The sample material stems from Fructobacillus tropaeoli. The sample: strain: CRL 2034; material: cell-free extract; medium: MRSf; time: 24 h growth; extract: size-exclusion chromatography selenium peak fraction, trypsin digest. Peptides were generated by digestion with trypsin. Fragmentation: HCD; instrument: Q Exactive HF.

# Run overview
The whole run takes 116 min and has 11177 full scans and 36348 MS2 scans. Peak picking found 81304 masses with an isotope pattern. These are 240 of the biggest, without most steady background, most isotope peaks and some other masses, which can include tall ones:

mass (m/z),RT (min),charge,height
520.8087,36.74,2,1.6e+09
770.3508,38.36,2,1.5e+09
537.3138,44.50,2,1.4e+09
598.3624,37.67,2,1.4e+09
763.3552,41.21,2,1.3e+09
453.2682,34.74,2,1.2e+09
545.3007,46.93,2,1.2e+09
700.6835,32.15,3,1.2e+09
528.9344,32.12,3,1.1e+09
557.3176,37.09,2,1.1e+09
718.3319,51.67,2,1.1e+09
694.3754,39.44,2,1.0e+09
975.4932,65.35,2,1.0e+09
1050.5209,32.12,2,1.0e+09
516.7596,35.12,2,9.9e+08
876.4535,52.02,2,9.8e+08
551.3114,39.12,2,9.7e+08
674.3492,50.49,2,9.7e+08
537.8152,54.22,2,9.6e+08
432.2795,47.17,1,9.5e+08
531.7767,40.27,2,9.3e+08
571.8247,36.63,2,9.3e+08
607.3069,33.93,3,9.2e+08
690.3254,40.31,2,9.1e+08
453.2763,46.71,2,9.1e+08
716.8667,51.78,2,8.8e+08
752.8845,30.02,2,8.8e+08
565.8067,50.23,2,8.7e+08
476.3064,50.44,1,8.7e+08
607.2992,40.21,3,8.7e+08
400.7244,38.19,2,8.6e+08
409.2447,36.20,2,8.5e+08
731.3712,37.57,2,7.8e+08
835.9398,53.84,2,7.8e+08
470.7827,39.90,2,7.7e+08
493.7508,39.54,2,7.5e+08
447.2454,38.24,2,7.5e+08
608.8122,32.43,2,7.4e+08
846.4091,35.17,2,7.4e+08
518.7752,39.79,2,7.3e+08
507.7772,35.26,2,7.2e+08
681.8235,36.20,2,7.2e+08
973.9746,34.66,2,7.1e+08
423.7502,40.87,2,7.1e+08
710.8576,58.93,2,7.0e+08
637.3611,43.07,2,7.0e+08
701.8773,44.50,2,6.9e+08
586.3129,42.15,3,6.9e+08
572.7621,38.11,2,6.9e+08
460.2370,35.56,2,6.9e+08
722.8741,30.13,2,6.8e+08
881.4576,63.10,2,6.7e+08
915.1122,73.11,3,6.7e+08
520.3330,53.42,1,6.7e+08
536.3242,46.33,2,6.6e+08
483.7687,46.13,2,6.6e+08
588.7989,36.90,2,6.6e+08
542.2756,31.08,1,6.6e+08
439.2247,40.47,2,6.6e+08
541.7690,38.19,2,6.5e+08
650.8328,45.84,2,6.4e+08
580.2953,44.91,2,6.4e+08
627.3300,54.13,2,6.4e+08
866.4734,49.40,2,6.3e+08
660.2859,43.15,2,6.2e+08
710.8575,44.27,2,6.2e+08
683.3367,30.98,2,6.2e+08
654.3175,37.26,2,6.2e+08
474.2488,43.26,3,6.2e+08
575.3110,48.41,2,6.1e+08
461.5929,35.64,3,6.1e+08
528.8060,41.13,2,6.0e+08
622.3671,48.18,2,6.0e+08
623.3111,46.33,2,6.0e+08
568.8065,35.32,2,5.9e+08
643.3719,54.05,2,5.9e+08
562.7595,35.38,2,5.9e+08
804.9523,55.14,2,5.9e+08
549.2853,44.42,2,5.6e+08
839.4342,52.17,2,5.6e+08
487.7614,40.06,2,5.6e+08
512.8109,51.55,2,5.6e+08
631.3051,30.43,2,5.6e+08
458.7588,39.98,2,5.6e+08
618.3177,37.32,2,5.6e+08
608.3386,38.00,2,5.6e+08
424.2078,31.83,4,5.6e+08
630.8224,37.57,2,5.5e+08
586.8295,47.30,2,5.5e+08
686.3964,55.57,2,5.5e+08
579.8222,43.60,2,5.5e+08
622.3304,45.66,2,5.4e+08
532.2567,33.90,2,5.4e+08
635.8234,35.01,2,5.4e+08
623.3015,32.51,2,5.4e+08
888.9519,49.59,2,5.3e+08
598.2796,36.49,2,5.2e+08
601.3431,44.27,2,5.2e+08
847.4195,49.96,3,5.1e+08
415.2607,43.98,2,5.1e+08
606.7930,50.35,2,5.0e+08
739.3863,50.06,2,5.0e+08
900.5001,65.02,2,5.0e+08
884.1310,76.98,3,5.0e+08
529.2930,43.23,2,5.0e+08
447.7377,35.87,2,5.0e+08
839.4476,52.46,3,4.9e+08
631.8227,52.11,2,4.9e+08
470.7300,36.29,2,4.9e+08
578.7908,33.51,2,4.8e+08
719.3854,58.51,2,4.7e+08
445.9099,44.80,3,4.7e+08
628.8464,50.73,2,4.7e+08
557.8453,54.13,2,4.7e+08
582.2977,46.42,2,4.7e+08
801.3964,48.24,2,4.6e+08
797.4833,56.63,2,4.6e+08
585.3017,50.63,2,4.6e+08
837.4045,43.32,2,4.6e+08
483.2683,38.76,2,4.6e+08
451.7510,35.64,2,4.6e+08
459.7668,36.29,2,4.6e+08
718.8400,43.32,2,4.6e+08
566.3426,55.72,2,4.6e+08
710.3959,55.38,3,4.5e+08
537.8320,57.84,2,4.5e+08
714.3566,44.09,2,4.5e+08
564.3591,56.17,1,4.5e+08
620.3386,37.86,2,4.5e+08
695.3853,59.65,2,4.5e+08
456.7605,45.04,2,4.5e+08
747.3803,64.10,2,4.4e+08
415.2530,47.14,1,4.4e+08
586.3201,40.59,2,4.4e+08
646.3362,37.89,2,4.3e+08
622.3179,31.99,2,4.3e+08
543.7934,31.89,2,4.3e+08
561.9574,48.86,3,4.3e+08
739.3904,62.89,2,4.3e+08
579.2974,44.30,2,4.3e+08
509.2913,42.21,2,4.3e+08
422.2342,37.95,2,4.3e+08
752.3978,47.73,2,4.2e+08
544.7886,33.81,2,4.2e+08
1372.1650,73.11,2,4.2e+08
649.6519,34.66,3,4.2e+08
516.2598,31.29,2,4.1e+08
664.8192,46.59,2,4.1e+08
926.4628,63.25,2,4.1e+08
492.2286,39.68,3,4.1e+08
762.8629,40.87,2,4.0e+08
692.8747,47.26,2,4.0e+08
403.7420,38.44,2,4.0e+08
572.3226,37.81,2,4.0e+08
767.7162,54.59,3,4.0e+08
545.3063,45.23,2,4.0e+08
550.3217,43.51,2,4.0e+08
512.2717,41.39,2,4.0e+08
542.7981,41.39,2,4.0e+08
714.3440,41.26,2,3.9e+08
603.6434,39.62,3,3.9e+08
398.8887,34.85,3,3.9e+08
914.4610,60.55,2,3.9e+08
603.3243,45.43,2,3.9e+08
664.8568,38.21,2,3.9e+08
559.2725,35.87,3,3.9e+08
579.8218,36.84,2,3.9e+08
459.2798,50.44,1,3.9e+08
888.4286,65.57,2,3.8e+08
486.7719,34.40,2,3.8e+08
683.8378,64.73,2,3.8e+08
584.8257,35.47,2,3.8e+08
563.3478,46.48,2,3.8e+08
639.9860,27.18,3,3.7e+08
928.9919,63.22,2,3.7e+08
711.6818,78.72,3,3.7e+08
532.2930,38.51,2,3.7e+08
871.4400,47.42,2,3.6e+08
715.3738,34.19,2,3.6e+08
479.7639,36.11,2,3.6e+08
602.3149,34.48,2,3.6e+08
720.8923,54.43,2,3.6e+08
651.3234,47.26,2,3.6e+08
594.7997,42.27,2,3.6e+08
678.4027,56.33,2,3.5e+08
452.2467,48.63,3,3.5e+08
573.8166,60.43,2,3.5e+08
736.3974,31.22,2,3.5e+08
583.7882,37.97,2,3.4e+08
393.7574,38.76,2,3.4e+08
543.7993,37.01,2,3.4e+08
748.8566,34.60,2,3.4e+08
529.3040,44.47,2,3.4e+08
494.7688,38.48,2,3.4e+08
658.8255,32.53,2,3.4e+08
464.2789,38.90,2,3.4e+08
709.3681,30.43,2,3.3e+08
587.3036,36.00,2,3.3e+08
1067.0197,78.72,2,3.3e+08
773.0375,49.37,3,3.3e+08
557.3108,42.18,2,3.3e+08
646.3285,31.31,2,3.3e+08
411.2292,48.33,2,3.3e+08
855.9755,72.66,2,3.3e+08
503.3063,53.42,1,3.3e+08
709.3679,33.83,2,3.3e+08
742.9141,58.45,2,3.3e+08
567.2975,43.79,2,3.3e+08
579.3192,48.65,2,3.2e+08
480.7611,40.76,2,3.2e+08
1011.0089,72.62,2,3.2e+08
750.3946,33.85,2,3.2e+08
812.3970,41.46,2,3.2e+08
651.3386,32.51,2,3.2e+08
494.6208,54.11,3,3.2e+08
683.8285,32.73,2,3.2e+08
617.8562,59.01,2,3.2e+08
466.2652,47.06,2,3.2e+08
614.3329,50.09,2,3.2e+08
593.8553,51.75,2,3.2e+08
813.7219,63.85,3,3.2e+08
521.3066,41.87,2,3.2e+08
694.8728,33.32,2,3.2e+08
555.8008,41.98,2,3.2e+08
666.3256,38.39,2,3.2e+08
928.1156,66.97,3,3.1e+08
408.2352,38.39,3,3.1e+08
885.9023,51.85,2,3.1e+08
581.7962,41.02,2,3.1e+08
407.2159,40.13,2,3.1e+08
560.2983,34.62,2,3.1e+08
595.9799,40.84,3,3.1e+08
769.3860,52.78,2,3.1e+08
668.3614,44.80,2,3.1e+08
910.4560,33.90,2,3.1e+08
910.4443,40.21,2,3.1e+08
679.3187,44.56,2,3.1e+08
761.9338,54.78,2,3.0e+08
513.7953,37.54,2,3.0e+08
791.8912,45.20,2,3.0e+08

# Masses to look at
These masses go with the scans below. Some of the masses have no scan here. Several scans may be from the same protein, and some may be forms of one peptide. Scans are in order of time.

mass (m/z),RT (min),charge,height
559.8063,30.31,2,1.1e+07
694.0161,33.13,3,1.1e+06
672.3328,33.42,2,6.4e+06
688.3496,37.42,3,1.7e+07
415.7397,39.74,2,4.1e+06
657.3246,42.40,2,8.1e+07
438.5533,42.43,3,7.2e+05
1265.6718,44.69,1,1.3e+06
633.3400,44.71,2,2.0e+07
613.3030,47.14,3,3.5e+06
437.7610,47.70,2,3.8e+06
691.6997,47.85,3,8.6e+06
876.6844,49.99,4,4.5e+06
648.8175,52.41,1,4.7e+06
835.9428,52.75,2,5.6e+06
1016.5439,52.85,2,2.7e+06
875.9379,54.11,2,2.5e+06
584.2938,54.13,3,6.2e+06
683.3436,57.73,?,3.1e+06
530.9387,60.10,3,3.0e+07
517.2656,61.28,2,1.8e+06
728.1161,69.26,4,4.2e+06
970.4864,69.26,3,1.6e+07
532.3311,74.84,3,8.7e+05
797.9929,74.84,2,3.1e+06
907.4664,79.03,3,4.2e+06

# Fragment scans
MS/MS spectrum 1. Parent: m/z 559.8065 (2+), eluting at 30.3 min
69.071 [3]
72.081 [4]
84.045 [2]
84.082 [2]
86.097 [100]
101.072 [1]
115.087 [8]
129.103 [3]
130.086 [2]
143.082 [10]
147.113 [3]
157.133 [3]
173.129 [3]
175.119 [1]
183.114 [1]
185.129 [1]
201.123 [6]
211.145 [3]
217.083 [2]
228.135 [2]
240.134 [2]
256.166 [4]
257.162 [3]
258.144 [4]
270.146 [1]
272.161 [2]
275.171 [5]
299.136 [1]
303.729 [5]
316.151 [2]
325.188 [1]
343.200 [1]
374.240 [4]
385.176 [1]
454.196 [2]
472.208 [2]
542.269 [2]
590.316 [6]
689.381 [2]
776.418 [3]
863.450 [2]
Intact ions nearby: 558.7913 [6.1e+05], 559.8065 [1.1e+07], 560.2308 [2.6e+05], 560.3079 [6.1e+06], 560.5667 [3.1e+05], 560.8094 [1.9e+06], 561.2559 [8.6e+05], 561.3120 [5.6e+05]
Interpretation: AAISSVSEVQK [99%]
From: Amino acid ABC transporter permease (FTRO_0041360, A0A3F3GZS3)
Identified fragments:
147.113 → y1
275.171 → y2
374.240 → y3
590.316 → y5
689.381 → y6
776.418 → y7
863.450 → y8
143.082 → b2
256.166 → b3
343.200 → b4
129.103 → y1-H2O
130.086 → y1-NH3
257.162 → y2-H2O
258.144 → y2-NH3
325.188 → b4-H2O
115.087 → a2
157.133 → AI-CO internal
173.129 → IS-CO internal
183.114 → IS-H2O internal
185.129 → AI internal
201.123 → IS internal
217.083 → SE internal
228.135 → VQ internal
272.161 → AIS internal
316.151 → VSE internal
72.081 → imm. V
84.045 → imm. E-H2O
84.082 → imm. K-NH3
86.097 → imm. L/I
101.072 → imm. Q

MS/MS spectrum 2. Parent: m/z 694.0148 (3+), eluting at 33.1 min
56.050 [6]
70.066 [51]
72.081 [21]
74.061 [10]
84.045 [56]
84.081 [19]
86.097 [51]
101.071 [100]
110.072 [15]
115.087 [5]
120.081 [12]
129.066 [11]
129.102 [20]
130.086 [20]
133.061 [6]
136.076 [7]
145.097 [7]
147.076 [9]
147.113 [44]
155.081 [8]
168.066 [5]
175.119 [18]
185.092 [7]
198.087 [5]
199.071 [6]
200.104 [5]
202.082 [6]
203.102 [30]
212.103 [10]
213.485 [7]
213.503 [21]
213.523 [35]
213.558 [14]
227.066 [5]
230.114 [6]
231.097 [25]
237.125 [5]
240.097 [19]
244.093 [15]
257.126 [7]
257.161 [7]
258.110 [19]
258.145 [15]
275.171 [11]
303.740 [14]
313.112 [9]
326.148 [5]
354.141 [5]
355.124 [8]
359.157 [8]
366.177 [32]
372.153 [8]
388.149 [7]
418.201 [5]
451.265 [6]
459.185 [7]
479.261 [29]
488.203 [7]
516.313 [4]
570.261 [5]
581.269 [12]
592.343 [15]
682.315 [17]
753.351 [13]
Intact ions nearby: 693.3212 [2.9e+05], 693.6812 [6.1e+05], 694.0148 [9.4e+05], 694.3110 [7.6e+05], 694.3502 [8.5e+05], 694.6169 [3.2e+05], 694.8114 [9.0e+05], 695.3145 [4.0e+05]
Interpretation: IDHLIQQDQPNNM[+15.9949]QIQK picked at isotope +1 [75%]
From: Uncharacterized membrane protein (R53137_KAKDMLNK_00015, A0ABM9ML53), if the peptide is right
Identified fragments:
147.113 → y1
74.061 → y1 2+
275.171 → y2
516.313 → y4
366.177 → b3
479.261 → b4
592.343 → b5
129.102 → y1-H2O
130.086 → y1-NH3
257.161 → y2-H2O
258.145 → y2-NH3
451.265 → a4
326.148 → PNN internal
372.153 → QQD internal
70.066 → imm. P
84.045 → imm. Q-NH3
84.081 → imm. K-NH3
86.097 → imm. L/I
101.071 → imm. Q
110.072 → imm. H

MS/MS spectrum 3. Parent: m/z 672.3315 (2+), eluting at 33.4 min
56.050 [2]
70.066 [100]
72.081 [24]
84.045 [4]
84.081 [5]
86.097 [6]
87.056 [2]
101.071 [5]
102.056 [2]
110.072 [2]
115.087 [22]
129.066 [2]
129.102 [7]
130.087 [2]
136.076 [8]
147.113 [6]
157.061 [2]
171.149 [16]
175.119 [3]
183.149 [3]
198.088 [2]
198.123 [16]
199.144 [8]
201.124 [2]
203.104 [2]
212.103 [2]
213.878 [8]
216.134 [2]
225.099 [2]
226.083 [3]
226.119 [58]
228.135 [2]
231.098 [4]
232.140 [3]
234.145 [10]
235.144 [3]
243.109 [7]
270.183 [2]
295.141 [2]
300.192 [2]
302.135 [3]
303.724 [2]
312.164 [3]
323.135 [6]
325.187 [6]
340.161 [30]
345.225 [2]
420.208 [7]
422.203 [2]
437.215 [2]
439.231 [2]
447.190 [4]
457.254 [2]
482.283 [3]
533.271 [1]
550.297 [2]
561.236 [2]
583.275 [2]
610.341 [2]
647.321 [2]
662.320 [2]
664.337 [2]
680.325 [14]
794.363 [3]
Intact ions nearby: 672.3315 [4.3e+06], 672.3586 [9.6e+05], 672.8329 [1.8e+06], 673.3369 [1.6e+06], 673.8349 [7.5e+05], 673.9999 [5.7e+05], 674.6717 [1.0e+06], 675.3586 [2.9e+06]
Interpretation: AGVDTSQLDNPAR [90%]
From: Multifunctional fusion protein (hisG, A0ABN9YL85)
Identified fragments:
175.119 → y1
457.254 → y4
129.066 → b2
228.135 → b3
101.071 → a2
70.066 → imm. P
72.081 → imm. V
84.045 → imm. Q-NH3
86.097 → imm. L/I
87.056 → imm. N

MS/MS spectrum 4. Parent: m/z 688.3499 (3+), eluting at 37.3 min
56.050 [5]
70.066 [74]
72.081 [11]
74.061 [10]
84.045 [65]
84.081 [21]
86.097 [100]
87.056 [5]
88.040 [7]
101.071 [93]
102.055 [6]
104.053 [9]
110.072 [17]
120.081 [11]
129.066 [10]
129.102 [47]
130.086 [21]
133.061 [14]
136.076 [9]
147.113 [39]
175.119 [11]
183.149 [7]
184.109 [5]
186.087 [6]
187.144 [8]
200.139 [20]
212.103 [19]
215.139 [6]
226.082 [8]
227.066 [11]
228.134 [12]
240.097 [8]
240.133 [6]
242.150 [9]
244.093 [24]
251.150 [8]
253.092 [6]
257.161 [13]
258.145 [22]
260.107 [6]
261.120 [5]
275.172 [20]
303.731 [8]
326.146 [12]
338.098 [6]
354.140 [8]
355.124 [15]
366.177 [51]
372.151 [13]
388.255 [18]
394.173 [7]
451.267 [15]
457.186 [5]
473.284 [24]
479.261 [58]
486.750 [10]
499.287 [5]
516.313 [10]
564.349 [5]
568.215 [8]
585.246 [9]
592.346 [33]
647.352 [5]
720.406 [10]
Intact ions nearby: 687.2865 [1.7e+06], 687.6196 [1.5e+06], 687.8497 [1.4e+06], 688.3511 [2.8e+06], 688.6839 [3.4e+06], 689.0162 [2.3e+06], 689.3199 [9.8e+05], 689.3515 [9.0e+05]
Interpretation: IDHLIQQDQPNNMQIQK [99%]
From: Uncharacterized membrane protein (R53137_KAKDMLNK_00015, A0ABM9ML53)
Identified fragments:
147.113 → y1
74.061 → y1 2+
275.172 → y2
388.255 → y3
516.313 → y4
647.352 → y5
486.750 → y8 2+
366.177 → b3
479.261 → b4
240.133 → b4 2+
592.346 → b5
720.406 → b6
129.102 → y1-H2O
130.086 → y1-NH3
257.161 → y2-H2O
258.145 → y2-NH3
499.287 → y4-NH3
451.267 → a4
564.349 → a5
184.109 → PN-CO internal
212.103 → PN internal
242.150 → IQ internal
244.093 → QD internal
251.150 → HL internal
253.092 → DH internal
260.107 → MQ internal
326.146 → PNN internal
372.151 → QQD internal
457.186 → PNNM internal
585.246 → PNNMQ internal
70.066 → imm. P
84.045 → imm. Q-NH3
84.081 → imm. K-NH3
86.097 → imm. L/I
87.056 → imm. N
88.040 → imm. D
101.071 → imm. Q
104.053 → imm. M
110.072 → imm. H

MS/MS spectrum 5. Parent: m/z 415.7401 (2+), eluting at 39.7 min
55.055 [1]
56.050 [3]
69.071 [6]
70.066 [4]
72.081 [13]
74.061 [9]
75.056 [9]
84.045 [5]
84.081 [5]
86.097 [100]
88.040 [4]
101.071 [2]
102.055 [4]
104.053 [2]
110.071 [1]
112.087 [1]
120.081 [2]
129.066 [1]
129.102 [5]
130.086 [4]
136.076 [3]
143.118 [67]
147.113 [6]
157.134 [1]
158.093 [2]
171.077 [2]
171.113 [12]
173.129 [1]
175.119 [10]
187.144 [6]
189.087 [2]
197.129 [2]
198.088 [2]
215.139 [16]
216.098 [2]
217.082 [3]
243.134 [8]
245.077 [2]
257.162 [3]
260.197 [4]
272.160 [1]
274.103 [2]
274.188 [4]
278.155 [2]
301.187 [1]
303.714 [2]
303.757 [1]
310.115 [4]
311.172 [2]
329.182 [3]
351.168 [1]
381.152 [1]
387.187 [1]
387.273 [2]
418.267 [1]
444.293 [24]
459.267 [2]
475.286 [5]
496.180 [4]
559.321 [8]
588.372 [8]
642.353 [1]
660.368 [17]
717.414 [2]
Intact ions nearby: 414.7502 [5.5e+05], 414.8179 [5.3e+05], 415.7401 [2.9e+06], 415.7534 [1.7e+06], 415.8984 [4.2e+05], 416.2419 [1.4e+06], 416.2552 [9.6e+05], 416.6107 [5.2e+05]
Interpretation: GITDGLVR [99%]
From: cysteine-S-conjugate beta-lyase (FTRO_0060750, A0A3F3HAD3)
Identified fragments:
175.119 → y1
274.188 → y2
387.273 → y3
444.293 → y4
559.321 → y5
660.368 → y6
171.113 → b2
272.160 → b3
387.187 → b4
158.093 → y1-NH3
257.162 → y2-NH3
642.353 → y6-H2O
143.118 → a2
187.144 → IT-CO internal
189.087 → TD-CO internal
197.129 → IT-H2O internal
215.139 → IT internal
217.082 → TD internal
274.103 → TDG internal
72.081 → imm. V
74.061 → imm. T
86.097 → imm. L/I
88.040 → imm. D
112.087 → imm. R-NH3
Another precursor seems to contribute: IEIGSALK, charge 2, m/z 415.75; its peaks: y1 147.113, b2 243.134, y2 260.197, y4 418.267, y5 475.286, y6 588.372, y7 717.414

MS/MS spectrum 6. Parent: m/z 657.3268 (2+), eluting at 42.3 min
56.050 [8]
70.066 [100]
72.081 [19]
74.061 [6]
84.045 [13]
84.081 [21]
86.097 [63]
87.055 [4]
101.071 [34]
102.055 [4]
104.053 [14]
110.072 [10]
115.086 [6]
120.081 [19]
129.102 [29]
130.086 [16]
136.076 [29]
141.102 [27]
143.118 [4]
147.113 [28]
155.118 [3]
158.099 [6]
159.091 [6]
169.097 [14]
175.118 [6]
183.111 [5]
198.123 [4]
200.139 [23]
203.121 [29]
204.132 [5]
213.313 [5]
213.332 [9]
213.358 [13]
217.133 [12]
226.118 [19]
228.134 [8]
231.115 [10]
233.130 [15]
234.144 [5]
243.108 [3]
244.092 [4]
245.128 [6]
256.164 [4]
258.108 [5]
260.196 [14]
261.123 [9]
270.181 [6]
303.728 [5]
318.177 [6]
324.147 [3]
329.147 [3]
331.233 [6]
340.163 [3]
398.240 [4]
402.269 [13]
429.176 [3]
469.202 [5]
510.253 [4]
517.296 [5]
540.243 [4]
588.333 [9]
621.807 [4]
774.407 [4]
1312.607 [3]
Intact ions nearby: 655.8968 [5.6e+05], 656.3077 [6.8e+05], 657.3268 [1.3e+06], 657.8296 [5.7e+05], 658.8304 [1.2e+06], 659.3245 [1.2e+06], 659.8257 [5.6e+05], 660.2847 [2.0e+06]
Interpretation: APQNEWADAALK [99%]
From: Amino acid ABC transporter permease (FTRO_0041360, A0A3F3GZS3)
Identified fragments:
147.113 → y1
260.196 → y2
331.233 → y3
402.269 → y4
517.296 → y5
588.333 → y6
774.407 → y7
621.807 → y11 2+
169.097 → b2
540.243 → b5
129.102 → y1-H2O
130.086 → y1-NH3
141.102 → a2
256.164 → AAL internal
258.108 → ADA internal
329.147 → ADAA internal
340.163 → PQN internal
469.202 → PQNE internal
70.066 → imm. P
84.045 → imm. E-H2O
84.081 → imm. K-NH3
86.097 → imm. L/I
87.055 → imm. N
101.071 → imm. Q
102.055 → imm. E
159.091 → imm. W

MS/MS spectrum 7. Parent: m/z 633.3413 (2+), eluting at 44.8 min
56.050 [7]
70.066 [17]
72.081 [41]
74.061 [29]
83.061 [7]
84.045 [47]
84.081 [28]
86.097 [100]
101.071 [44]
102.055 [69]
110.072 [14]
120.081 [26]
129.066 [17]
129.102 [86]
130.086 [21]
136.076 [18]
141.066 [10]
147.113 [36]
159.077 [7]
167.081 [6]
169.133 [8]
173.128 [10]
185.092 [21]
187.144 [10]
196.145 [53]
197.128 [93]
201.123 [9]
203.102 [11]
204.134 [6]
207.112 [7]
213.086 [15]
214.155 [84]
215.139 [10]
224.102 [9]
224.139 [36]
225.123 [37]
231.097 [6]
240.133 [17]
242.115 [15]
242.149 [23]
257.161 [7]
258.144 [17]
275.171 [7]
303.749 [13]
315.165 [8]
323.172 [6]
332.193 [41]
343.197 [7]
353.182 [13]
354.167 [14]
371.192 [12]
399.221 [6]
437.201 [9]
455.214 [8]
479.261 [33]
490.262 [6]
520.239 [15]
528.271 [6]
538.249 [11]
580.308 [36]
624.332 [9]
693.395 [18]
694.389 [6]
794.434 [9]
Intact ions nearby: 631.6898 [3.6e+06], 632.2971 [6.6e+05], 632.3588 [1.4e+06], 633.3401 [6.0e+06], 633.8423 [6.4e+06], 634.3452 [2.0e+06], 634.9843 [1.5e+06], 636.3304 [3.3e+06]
Interpretation: QLETTLTFGQK [99%]
From: Uncharacterized membrane protein (R53137_KAKDMLNK_00015, A0ABM9ML53)
Identified fragments:
147.113 → y1
275.171 → y2
332.193 → y3
479.261 → y4
580.308 → y5
693.395 → y6
794.434 → y7
242.149 → b2
371.192 → b3
129.102 → y1-H2O
130.086 → y1-NH3
257.161 → y2-H2O
258.144 → y2-NH3
315.165 → y3-NH3
224.139 → b2-H2O
225.123 → b2-NH3
353.182 → b3-H2O
354.167 → b3-NH3
455.214 → b4-NH3
101.071 → a1
214.155 → a2
343.197 → a3
624.332 → p-H2O 2+
185.092 → TT-H2O internal
187.144 → TL-CO internal
197.128 → TL-H2O internal
203.102 → TT internal
213.086 → ET-H2O internal
215.139 → TL internal
231.097 → ET internal
74.061 → imm. T
84.045 → imm. E-H2O
84.081 → imm. K-NH3
86.097 → imm. L/I
102.055 → imm. E
120.081 → imm. F

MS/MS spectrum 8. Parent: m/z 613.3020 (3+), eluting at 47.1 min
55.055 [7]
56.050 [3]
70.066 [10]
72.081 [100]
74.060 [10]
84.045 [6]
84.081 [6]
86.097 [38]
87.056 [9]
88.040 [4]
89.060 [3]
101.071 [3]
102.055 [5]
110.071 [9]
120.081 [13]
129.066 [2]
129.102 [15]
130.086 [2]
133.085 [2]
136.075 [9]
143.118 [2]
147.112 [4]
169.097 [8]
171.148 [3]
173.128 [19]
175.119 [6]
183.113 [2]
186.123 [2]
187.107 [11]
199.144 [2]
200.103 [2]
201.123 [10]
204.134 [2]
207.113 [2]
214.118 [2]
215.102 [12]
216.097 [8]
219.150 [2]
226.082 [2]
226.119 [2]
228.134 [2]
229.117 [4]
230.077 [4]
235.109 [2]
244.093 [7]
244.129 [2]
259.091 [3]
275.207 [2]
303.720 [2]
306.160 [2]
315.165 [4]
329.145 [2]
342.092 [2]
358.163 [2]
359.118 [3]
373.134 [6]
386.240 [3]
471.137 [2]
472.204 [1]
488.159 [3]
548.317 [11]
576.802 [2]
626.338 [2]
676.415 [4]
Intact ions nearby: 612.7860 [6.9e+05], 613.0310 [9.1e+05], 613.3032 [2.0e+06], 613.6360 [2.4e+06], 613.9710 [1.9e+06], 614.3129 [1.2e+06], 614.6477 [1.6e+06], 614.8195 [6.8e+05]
Interpretation: VDNEEVVDFDKPLYR [55%]
From: Biotin carboxyl carrier protein of acetyl-CoA carboxylase (R53137_KAKDMLNK_00837, A0ABN9YSE8), if the peptide is right
Identified fragments:
175.119 → y1
548.317 → y4
676.415 → y5
576.802 → y9 2+
626.338 → y10 2+
215.102 → b2
329.145 → b3
187.107 → a2
171.148 → VV-CO internal
199.144 → VV internal
201.123 → EV-CO internal
216.097 → NE-CO internal
226.082 → NE-H2O internal
229.117 → EV internal
230.077 → DN internal
244.093 → NE internal
244.129 → DK internal
259.091 → EE internal
358.163 → EEV internal
359.118 → DNE internal
373.134 → NEE internal
472.204 → NEEV internal
488.159 → DNEE internal
70.066 → imm. P
72.081 → imm. V
84.045 → imm. E-H2O
84.081 → imm. K-NH3
86.097 → imm. L/I
87.056 → imm. N
88.040 → imm. D
102.055 → imm. E
120.081 → imm. F
136.075 → imm. Y

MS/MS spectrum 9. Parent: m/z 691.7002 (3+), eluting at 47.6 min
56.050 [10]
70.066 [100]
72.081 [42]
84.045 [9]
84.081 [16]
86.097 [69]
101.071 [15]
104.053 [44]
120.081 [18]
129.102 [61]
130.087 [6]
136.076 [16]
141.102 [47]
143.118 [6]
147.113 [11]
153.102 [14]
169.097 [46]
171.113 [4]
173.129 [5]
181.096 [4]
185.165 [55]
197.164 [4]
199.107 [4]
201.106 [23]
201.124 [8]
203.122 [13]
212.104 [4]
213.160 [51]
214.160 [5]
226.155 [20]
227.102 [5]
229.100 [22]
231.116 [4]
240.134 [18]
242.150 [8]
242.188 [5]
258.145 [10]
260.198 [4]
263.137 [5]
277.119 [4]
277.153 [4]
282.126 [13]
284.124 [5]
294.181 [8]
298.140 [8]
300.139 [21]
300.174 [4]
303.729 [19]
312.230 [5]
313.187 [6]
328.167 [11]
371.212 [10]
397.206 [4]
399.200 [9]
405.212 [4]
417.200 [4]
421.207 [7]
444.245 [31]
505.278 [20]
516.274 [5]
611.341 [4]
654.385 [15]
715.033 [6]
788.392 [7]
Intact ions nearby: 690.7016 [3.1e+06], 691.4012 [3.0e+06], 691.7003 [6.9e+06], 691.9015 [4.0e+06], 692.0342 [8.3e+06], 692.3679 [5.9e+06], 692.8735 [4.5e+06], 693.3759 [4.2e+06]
Interpretation: APMVGTVYLQPKPGEPNFK [90%]
From: Biotin carboxyl carrier protein of acetyl-CoA carboxylase (R53137_KAKDMLNK_00837, A0ABN9YSE8)
Identified fragments:
147.113 → y1
294.181 → y2
505.278 → y4
788.392 → y7
169.097 → b2
300.139 → b3
399.200 → b4
129.102 → y1-H2O
130.087 → y1-NH3
277.153 → y2-NH3
282.126 → b3-H2O
141.102 → a2
371.212 → a4
173.129 → TV-CO internal
199.107 → EP-CO internal
201.106 → PM-CO internal
201.124 → TV internal
203.122 → MV-CO internal
212.104 → PN internal
226.155 → PK internal
227.102 → EP internal
229.100 → PM internal
231.116 → MV internal
240.134 → VGT-H2O internal
242.150 → LQ internal
258.145 → VGT internal
284.124 → PGE internal
328.167 → PMV internal
405.212 → YLQ internal
421.207 → GTVY internal
70.066 → imm. P
72.081 → imm. V
84.045 → imm. E-H2O
84.081 → imm. K-NH3
86.097 → imm. L/I
101.071 → imm. Q
104.053 → imm. M
120.081 → imm. F
136.076 → imm. Y

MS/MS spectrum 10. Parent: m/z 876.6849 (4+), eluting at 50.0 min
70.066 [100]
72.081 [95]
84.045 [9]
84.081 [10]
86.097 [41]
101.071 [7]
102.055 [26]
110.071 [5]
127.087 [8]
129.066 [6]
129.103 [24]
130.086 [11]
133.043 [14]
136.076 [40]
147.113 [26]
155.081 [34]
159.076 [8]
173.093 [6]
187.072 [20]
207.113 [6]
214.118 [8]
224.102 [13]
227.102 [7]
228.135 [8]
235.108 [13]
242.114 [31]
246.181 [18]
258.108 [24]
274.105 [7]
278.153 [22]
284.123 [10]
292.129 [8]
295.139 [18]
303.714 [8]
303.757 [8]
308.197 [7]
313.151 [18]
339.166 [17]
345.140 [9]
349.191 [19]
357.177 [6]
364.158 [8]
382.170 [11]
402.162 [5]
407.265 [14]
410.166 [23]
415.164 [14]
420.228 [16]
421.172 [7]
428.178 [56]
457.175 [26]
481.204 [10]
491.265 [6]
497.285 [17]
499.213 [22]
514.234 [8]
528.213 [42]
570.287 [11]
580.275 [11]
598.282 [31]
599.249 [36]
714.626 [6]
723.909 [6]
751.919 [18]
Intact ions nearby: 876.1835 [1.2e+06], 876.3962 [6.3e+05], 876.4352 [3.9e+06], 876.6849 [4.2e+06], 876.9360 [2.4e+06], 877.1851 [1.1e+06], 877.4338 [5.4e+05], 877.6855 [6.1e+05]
Interpretation: unknown

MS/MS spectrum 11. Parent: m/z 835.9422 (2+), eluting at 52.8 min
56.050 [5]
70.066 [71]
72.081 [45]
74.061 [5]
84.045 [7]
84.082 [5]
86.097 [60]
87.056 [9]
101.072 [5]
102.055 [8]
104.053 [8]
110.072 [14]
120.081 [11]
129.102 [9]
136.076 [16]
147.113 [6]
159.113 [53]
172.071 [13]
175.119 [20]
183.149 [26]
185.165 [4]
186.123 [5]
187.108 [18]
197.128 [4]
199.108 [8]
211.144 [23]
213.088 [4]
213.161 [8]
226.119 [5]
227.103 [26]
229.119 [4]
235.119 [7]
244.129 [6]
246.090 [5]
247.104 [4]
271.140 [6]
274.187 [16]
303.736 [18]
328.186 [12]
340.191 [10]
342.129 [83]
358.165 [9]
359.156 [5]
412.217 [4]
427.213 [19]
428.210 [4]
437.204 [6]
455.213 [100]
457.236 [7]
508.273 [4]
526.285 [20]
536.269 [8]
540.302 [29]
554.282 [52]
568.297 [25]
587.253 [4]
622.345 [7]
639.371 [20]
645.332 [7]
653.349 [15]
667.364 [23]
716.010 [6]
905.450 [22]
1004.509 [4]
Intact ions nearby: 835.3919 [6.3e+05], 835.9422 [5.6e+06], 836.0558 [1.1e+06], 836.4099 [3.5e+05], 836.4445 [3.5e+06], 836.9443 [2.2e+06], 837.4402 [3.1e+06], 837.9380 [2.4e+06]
Interpretation: LPEDLVVPYGGQEVR [99%]
From: Acyl-ACP thioesterase (FatA) (R53137_KAKDMLNK_00929, A0ABM9MVM8)
Identified fragments:
175.119 → y1
274.187 → y2
645.332 → y6
905.450 → y8
1004.509 → y9
211.144 → b2
455.213 → b4
568.297 → b5
667.364 → b6
437.204 → b4-H2O
183.149 → a2
540.302 → a5
639.371 → a6
185.165 → LV-CO internal
197.128 → VP internal
199.108 → PE-CO internal
213.161 → LV internal
227.103 → PE internal
229.119 → DL internal
328.186 → DLV internal
342.129 → PED internal
554.282 → PEDLV internal
653.349 → PEDLVV internal
70.066 → imm. P
72.081 → imm. V
84.045 → imm. E-H2O
86.097 → imm. L/I
101.072 → imm. Q
102.055 → imm. E
136.076 → imm. Y

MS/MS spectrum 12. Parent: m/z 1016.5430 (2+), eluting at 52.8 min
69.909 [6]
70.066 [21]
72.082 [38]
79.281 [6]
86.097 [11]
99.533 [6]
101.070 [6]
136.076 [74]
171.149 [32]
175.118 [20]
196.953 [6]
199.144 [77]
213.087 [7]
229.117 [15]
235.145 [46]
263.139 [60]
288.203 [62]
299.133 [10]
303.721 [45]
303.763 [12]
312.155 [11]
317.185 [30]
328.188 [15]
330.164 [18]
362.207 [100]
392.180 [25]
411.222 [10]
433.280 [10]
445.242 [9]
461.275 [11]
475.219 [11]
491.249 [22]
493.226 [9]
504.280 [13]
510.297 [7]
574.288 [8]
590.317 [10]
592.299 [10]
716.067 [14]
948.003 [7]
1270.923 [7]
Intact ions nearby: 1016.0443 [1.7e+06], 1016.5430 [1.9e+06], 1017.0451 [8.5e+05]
Interpretation: VVYVETPSNPTLQVTDIR picked at isotope +1 [85%]
From: cysteine-S-conjugate beta-lyase (FTRO_0060750, A0A3F3HAD3)
Identified fragments:
175.118 → y1
288.203 → y2
504.280 → y4
199.144 → b2
362.207 → b3
461.275 → b4
590.317 → b5
171.149 → a2
433.280 → a4
229.117 → VE internal
235.145 → VY-CO internal
263.139 → VY internal
299.133 → PSN internal
312.155 → VET-H2O internal
330.164 → VET internal
392.180 → YVE internal
491.249 → VYVE internal
493.226 → YVET internal
70.066 → imm. P
72.082 → imm. V
86.097 → imm. L/I
101.070 → imm. Q
136.076 → imm. Y

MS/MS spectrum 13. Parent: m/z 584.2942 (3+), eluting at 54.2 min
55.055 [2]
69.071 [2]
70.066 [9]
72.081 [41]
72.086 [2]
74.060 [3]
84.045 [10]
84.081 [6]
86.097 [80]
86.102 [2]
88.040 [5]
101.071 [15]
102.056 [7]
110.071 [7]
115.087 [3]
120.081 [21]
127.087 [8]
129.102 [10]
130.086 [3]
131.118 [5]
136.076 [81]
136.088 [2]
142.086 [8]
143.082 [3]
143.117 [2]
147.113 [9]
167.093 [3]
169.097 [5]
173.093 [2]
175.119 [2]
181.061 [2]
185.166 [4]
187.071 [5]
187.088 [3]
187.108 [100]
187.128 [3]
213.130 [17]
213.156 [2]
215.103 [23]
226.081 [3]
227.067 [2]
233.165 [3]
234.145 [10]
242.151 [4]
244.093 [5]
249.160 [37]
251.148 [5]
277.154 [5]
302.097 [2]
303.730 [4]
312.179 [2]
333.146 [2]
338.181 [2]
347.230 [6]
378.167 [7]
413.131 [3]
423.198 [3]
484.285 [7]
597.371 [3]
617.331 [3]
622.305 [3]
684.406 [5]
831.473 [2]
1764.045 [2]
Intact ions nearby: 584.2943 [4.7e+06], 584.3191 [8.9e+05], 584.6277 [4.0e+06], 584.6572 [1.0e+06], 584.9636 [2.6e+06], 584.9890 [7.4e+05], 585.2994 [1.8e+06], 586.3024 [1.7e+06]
Interpretation: DVYIQDGEFSLHLSK [99%]
From: Biotin carboxyl carrier protein of acetyl-CoA carboxylase (R53137_KAKDMLNK_00837, A0ABN9YSE8)
Identified fragments:
147.113 → y1
74.060 → y1 2+
234.145 → y2
347.230 → y3
484.285 → y4
597.371 → y5
684.406 → y6
831.473 → y7
215.103 → b2
378.167 → b3
129.102 → y1-H2O
130.086 → y1-NH3
622.305 → y11-NH3 2+
88.040 → a1
187.108 → a2
187.071 → GE internal
242.151 → IQ internal
244.093 → QD internal
249.160 → YI-CO internal
251.148 → LH internal
277.154 → YI internal
302.097 → DGE internal
338.181 → SLH internal
72.081 → imm. V
84.045 → imm. E-H2O
84.081 → imm. K-NH3
86.097 → imm. L/I
101.071 → imm. Q
102.056 → imm. E
110.071 → imm. H
120.081 → imm. F
136.076 → imm. Y

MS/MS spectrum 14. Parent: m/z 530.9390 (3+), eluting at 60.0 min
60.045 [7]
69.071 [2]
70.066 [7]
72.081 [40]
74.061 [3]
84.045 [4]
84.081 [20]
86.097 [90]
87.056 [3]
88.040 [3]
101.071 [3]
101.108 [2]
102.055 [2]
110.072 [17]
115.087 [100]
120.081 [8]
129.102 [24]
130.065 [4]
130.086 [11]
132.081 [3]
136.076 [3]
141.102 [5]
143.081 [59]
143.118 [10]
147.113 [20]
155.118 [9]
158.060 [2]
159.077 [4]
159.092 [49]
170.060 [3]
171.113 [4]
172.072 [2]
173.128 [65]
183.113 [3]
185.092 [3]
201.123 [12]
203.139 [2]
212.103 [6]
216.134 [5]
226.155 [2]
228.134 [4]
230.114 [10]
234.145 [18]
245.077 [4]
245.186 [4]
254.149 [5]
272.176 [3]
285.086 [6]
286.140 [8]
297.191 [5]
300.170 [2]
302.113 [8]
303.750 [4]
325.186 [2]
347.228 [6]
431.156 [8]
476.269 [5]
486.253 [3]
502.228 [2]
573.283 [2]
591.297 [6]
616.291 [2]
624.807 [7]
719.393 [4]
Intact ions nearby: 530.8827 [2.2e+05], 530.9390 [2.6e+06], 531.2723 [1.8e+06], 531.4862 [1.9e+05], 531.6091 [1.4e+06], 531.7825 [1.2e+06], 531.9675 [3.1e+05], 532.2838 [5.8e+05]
Interpretation: no reliable match

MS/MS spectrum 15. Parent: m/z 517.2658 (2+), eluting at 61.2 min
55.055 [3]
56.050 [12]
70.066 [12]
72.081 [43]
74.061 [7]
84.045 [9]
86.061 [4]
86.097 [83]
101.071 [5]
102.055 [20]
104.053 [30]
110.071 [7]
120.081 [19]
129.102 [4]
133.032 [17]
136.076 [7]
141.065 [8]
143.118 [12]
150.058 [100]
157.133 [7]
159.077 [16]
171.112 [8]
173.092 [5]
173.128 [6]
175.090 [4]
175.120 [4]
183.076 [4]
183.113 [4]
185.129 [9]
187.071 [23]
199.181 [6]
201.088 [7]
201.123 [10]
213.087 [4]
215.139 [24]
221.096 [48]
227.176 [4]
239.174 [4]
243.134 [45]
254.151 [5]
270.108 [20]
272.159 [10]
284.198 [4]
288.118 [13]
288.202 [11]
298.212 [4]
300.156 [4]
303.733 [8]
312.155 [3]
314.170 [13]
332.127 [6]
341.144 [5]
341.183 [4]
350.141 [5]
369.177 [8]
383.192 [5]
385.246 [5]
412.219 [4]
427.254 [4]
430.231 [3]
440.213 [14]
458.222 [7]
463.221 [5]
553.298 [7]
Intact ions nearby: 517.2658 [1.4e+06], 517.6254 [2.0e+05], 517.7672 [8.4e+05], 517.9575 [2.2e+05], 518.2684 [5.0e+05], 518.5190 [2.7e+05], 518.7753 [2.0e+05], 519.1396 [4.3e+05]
Interpretation: GETVAIIEAM [99%]
From: Biotin carboxyl carrier protein of acetyl-CoA carboxylase (R53137_KAKDMLNK_00837, A0ABN9YSE8)
Identified fragments:
150.058 → y1
221.096 → y2
350.141 → y3
463.221 → y4
187.071 → b2
288.118 → b3
458.222 → b5
332.127 → y3-H2O
270.108 → b3-H2O
369.177 → b4-H2O
440.213 → b5-H2O
553.298 → b6-H2O
159.077 → a2
430.231 → a5
143.118 → VA-CO internal
157.133 → AI-CO internal
171.112 → VA internal
173.092 → EA-CO internal
173.128 → TV-CO internal
183.076 → EA-H2O internal
183.113 → TV-H2O internal
185.129 → AI internal
199.181 → II-CO internal
201.088 → EA internal
201.123 → TV internal
215.139 → IE-CO internal
227.176 → II internal
243.134 → IE internal
254.151 → TVA-H2O internal
272.159 → TVA internal
284.198 → VAI internal
298.212 → AII internal
314.170 → IEA internal
385.246 → TVAI internal
427.254 → AIIE internal
72.081 → imm. V
74.061 → imm. T
84.045 → imm. E-H2O
86.097 → imm. L/I
102.055 → imm. E
104.053 → imm. M

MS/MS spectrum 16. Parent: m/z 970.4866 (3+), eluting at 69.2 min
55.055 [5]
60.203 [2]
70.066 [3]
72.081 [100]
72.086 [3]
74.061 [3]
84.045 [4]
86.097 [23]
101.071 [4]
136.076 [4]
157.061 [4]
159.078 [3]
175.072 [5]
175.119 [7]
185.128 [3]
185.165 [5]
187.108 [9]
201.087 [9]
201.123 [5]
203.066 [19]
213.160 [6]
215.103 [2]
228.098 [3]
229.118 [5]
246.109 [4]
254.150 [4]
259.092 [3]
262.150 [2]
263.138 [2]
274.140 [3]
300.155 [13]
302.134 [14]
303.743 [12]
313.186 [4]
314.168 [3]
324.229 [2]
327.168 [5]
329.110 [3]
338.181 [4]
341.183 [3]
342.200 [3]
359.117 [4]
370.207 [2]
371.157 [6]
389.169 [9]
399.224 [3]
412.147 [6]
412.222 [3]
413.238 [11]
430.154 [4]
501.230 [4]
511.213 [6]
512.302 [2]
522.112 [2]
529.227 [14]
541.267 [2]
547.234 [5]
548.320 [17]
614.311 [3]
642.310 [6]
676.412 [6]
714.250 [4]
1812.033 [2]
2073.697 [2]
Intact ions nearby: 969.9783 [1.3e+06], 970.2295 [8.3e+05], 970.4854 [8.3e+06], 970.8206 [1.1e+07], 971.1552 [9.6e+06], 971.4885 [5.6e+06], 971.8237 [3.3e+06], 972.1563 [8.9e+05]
Interpretation: SDVSGTIAEVLVDNEEVVDFDKPLYR [90%]
From: Biotin carboxyl carrier protein of acetyl-CoA carboxylase (R53137_KAKDMLNK_00837, A0ABN9YSE8)
Identified fragments:
175.119 → y1
338.181 → y2
548.320 → y4
676.412 → y5
203.066 → b2
302.134 → b3
389.169 → b4
547.234 → b6
371.157 → b4-H2O
529.227 → b6-H2O
642.310 → b7-H2O
175.072 → a2
274.140 → a3
159.078 → GT internal
185.128 → IA internal
185.165 → VL-CO internal
187.108 → VS internal
201.087 → AE internal
201.123 → EV-CO internal
213.160 → VL internal
215.103 → DV internal
228.098 → SGT-H2O internal
229.118 → EV internal
246.109 → SGT internal
259.092 → EE internal
300.155 → AEV internal
314.168 → IAE internal
341.183 → DKP internal
342.200 → EVL internal
359.117 → DNE internal
413.238 → IAEV internal
70.066 → imm. P
72.081 → imm. V
74.061 → imm. T
84.045 → imm. E-H2O
86.097 → imm. L/I
136.076 → imm. Y

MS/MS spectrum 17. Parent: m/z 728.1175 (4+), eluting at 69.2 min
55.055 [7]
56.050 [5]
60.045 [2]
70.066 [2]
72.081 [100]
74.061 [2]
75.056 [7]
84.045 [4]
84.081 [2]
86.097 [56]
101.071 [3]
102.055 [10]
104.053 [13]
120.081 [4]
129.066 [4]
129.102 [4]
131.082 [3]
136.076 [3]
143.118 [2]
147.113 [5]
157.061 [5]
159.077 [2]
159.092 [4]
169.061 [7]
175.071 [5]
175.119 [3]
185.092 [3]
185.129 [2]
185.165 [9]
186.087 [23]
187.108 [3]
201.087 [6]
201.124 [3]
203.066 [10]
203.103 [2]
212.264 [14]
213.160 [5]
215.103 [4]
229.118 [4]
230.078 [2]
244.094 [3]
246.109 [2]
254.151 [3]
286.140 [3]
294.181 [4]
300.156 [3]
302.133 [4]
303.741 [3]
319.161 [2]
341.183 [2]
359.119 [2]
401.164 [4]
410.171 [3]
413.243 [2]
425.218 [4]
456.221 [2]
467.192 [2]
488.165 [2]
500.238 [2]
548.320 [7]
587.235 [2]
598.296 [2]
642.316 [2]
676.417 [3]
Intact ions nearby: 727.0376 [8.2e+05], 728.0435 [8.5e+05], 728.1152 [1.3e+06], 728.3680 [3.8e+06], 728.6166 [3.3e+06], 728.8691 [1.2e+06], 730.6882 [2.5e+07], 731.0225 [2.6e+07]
Same neutral mass as scan 16, in a different charge state and at about the same time. Recurring here: that scan's b2, b3, y1, y4 and y5.
Interpretation: SDVSGTIAEVLVDNEEVVDFDKPLYR [60%]
From: Biotin carboxyl carrier protein of acetyl-CoA carboxylase (R53137_KAKDMLNK_00837, A0ABN9YSE8), if the peptide is right
Identified fragments:
175.119 → y1
548.320 → y4
676.417 → y5
203.066 → b2
302.133 → b3
642.316 → b7-H2O
60.045 → a1
175.071 → a2
131.082 → GT-CO internal
159.077 → GT internal
185.129 → IA internal
185.165 → VL-CO internal
187.108 → VS internal
201.087 → AE internal
201.124 → EV-CO internal
213.160 → VL internal
215.103 → DV internal
229.118 → EV internal
230.078 → DN internal
244.094 → NE internal
246.109 → SGT internal
300.156 → AEV internal
341.183 → DKP internal
359.119 → DNE internal
413.243 → IAEV internal
488.165 → DNEE internal
70.066 → imm. P
72.081 → imm. V
74.061 → imm. T
84.045 → imm. E-H2O
84.081 → imm. K-NH3
86.097 → imm. L/I
102.055 → imm. E
120.081 → imm. F
136.076 → imm. Y

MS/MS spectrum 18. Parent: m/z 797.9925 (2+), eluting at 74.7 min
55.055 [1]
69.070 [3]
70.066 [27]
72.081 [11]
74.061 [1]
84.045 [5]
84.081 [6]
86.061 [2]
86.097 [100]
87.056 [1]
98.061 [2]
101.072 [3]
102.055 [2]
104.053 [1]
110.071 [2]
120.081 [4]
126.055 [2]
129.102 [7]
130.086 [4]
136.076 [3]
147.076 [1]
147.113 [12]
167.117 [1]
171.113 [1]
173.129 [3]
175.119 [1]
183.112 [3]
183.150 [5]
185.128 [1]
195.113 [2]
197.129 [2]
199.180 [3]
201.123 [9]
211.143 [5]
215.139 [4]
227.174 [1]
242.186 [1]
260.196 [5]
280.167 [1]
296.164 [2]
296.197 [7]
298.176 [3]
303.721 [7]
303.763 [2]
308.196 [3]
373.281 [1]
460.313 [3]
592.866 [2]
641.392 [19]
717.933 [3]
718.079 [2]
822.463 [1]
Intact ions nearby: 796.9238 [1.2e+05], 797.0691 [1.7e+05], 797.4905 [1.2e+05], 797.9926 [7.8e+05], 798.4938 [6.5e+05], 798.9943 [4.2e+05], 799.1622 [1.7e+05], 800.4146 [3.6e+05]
Interpretation: ISIPPLSNSLISLLK [99%]
From: Amino acid ABC transporter permease (FTRO_0041360, A0A3F3GZS3)
Identified fragments:
147.113 → y1
260.196 → y2
373.281 → y3
460.313 → y4
592.866 → y11 2+
641.392 → y12 2+
201.123 → b2
822.463 → b8
129.102 → y1-H2O
130.086 → y1-NH3
242.186 → y2-H2O
183.112 → b2-H2O
296.197 → b3-H2O
173.129 → a2
167.117 → PP-CO internal
183.150 → IP-CO internal
195.113 → PP internal
199.180 → LI-CO internal
211.143 → IP internal
227.174 → LI internal
280.167 → SIP-H2O internal
298.176 → SIP internal
308.196 → IPP internal
70.066 → imm. P
84.081 → imm. K-NH3
86.097 → imm. L/I
87.056 → imm. N

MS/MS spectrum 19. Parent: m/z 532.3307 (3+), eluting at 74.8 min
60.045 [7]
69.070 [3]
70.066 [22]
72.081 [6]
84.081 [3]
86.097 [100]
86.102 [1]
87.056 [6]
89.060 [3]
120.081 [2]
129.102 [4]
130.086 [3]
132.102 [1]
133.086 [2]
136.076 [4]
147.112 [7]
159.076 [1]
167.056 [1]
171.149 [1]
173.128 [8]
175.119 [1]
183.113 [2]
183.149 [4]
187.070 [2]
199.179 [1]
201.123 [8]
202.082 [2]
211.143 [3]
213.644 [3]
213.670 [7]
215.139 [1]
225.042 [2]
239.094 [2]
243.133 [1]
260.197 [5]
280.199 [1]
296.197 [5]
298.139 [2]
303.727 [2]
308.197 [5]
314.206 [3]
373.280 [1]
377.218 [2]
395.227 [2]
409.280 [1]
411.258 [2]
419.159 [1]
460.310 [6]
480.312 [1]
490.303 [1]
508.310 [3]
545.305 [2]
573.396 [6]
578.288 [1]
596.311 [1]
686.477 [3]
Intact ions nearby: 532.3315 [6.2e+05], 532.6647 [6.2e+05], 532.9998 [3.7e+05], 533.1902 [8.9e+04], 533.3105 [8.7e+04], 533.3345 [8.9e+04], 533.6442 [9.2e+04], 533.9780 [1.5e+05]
Same neutral mass as scan 18, in a different charge state and at about the same time. Recurring here: that scan's b2, y1, y2, y3 and y4.
Interpretation: ISIPPLSNSLISLLK [99%]
From: Amino acid ABC transporter permease (FTRO_0041360, A0A3F3GZS3)
Identified fragments:
147.112 → y1
260.197 → y2
373.280 → y3
460.310 → y4
573.396 → y5
686.477 → y6
201.123 → b2
314.206 → b3
411.258 → b4
508.310 → b5
129.102 → y1-H2O
130.086 → y1-NH3
183.113 → b2-H2O
296.197 → b3-H2O
490.303 → b5-H2O
173.128 → a2
480.312 → a5
183.149 → IP-CO internal
202.082 → SN internal
211.143 → IP internal
308.197 → IPP internal
395.227 → SIPP internal
60.045 → imm. S
70.066 → imm. P
84.081 → imm. K-NH3
86.097 → imm. L/I
87.056 → imm. N

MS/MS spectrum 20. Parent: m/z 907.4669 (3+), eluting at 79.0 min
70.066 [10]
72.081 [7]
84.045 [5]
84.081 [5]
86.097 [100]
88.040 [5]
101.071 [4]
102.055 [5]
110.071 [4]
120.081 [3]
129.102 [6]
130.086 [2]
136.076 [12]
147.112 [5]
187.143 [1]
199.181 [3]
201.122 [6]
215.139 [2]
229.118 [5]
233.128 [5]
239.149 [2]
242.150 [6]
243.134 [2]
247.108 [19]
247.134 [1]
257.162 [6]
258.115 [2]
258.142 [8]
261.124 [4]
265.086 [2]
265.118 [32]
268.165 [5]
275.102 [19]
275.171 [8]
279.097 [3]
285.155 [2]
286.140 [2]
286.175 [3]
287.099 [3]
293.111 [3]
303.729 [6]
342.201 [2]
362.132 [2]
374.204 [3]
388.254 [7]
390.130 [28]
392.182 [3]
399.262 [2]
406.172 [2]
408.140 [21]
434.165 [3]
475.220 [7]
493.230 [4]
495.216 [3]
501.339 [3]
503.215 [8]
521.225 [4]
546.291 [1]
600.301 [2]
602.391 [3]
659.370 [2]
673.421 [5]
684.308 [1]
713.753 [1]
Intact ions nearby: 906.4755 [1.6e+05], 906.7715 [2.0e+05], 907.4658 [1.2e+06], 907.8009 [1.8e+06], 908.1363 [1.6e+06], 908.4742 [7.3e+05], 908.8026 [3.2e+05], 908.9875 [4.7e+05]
Interpretation: EYDLIDGNFIHELDPYIATLIQK [90%]
From: Uncharacterized membrane protein (R53137_KAKDMLNK_00015, A0ABM9ML53)
Identified fragments:
147.112 → y1
275.171 → y2
388.254 → y3
501.339 → y4
602.391 → y5
673.421 → y6
293.111 → b2
408.140 → b3
521.225 → b4
129.102 → y1-H2O
130.086 → y1-NH3
257.162 → y2-H2O
258.142 → y2-NH3
275.102 → b2-H2O
390.130 → b3-H2O
503.215 → b4-H2O
102.055 → a1
265.118 → a2
493.230 → a4
187.143 → TL-CO internal
201.122 → DL-CO internal
215.139 → TL internal
229.118 → DL internal
233.128 → PY-CO internal
242.150 → IQ internal
243.134 → EL internal
261.124 → PY internal
268.165 → IAT-H2O internal
279.097 → YD internal
286.140 → IDG internal
286.175 → IAT internal
287.099 → DGN internal
342.201 → DLI internal
374.204 → PYI internal
392.182 → YDL internal
399.262 → IATL internal
434.165 → DGNF internal
495.216 → HELD internal
546.291 → PYIAT internal
70.066 → imm. P
84.045 → imm. E-H2O
84.081 → imm. K-NH3
86.097 → imm. L/I
88.040 → imm. D
101.071 → imm. Q
110.071 → imm. H
120.081 → imm. F
136.076 → imm. Y

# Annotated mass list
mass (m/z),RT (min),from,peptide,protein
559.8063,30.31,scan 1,AAISSVSEVQK,Amino acid ABC transporter permease (A0A3F3GZS3)
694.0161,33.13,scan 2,IDHLIQQDQPNNM[+15.9949]QIQK picked at isotope +1 (uncertain),"Uncharacterized membrane protein (A0ABM9ML53), if the peptide is right"
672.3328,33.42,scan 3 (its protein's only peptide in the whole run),AGVDTSQLDNPAR,hisG (rests on one peptide)
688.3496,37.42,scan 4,IDHLIQQDQPNNMQIQK,Uncharacterized membrane protein (A0ABM9ML53)
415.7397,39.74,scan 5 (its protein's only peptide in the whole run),GITDGLVR,cysteine-S-conjugate beta-lyase (A0A3F3HAD3) (rests on one peptide)
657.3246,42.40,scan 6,APQNEWADAALK,Amino acid ABC transporter permease (A0A3F3GZS3)
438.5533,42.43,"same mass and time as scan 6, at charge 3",APQNEWADAALK,Amino acid ABC transporter permease (A0A3F3GZS3)
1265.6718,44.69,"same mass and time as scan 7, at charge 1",QLETTLTFGQK,Uncharacterized membrane protein (A0ABM9ML53)
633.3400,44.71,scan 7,QLETTLTFGQK,Uncharacterized membrane protein (A0ABM9ML53)
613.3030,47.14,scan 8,VDNEEVVDFDKPLYR (uncertain),"Biotin carboxyl carrier protein of acetyl-CoA carboxylase (A0ABN9YSE8), if the peptide is right"
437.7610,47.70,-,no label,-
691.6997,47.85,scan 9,APMVGTVYLQPKPGEPNFK,Biotin carboxyl carrier protein of acetyl-CoA carboxylase (A0ABN9YSE8)
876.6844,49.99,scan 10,no label,-
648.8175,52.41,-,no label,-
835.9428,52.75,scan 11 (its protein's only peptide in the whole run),LPEDLVVPYGGQEVR,Acyl-ACP thioesterase (FatA) (A0ABM9MVM8) (rests on one peptide)
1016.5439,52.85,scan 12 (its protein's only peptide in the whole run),VVYVETPSNPTLQVTDIR picked at isotope +1,cysteine-S-conjugate beta-lyase (A0A3F3HAD3) (rests on one peptide)
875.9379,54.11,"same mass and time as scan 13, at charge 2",DVYIQDGEFSLHLSK,Biotin carboxyl carrier protein of acetyl-CoA carboxylase (A0ABN9YSE8)
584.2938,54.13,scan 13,DVYIQDGEFSLHLSK,Biotin carboxyl carrier protein of acetyl-CoA carboxylase (A0ABN9YSE8)
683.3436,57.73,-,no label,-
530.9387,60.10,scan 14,no label,-
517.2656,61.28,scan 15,GETVAIIEAM,Biotin carboxyl carrier protein of acetyl-CoA carboxylase (A0ABN9YSE8)
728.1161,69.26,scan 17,SDVSGTIAEVLVDNEEVVDFDKPLYR (uncertain),"Biotin carboxyl carrier protein of acetyl-CoA carboxylase (A0ABN9YSE8), if the peptide is right"
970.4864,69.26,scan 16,SDVSGTIAEVLVDNEEVVDFDKPLYR,Biotin carboxyl carrier protein of acetyl-CoA carboxylase (A0ABN9YSE8)
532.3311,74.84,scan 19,ISIPPLSNSLISLLK,Amino acid ABC transporter permease (A0A3F3GZS3)
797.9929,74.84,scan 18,ISIPPLSNSLISLLK,Amino acid ABC transporter permease (A0A3F3GZS3)
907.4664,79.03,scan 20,EYDLIDGNFIHELDPYIATLIQK,Uncharacterized membrane protein (A0ABM9ML53)

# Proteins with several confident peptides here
- Scans 1, 6, 18 and 19: 3 peptides of Amino acid ABC transporter permease (FTRO_0041360, A0A3F3GZS3). These scans cover residues 49-60, 122-132 and 157-171 of its 232 residues.
- Scans 4, 7 and 20: 3 peptides of Uncharacterized membrane protein (R53137_KAKDMLNK_00015, A0ABM9ML53). These scans cover residues 21-43, 102-112 and 209-225 of its 250 residues. Scan 2 may belong here too.
- Scans 5 and 12: 2 peptides of cysteine-S-conjugate beta-lyase (FTRO_0060750, A0A3F3HAD3). These scans cover residues 142-159 and 355-362 of its 386 residues.
- Scans 9, 13, 15 and 16: 4 peptides of Biotin carboxyl carrier protein of acetyl-CoA carboxylase (R53137_KAKDMLNK_00837, A0ABN9YSE8). These scans cover residues 22-36, 85-103, 112-121 and 129-154 of its 158 residues. Scans 8 and 17 may belong here too.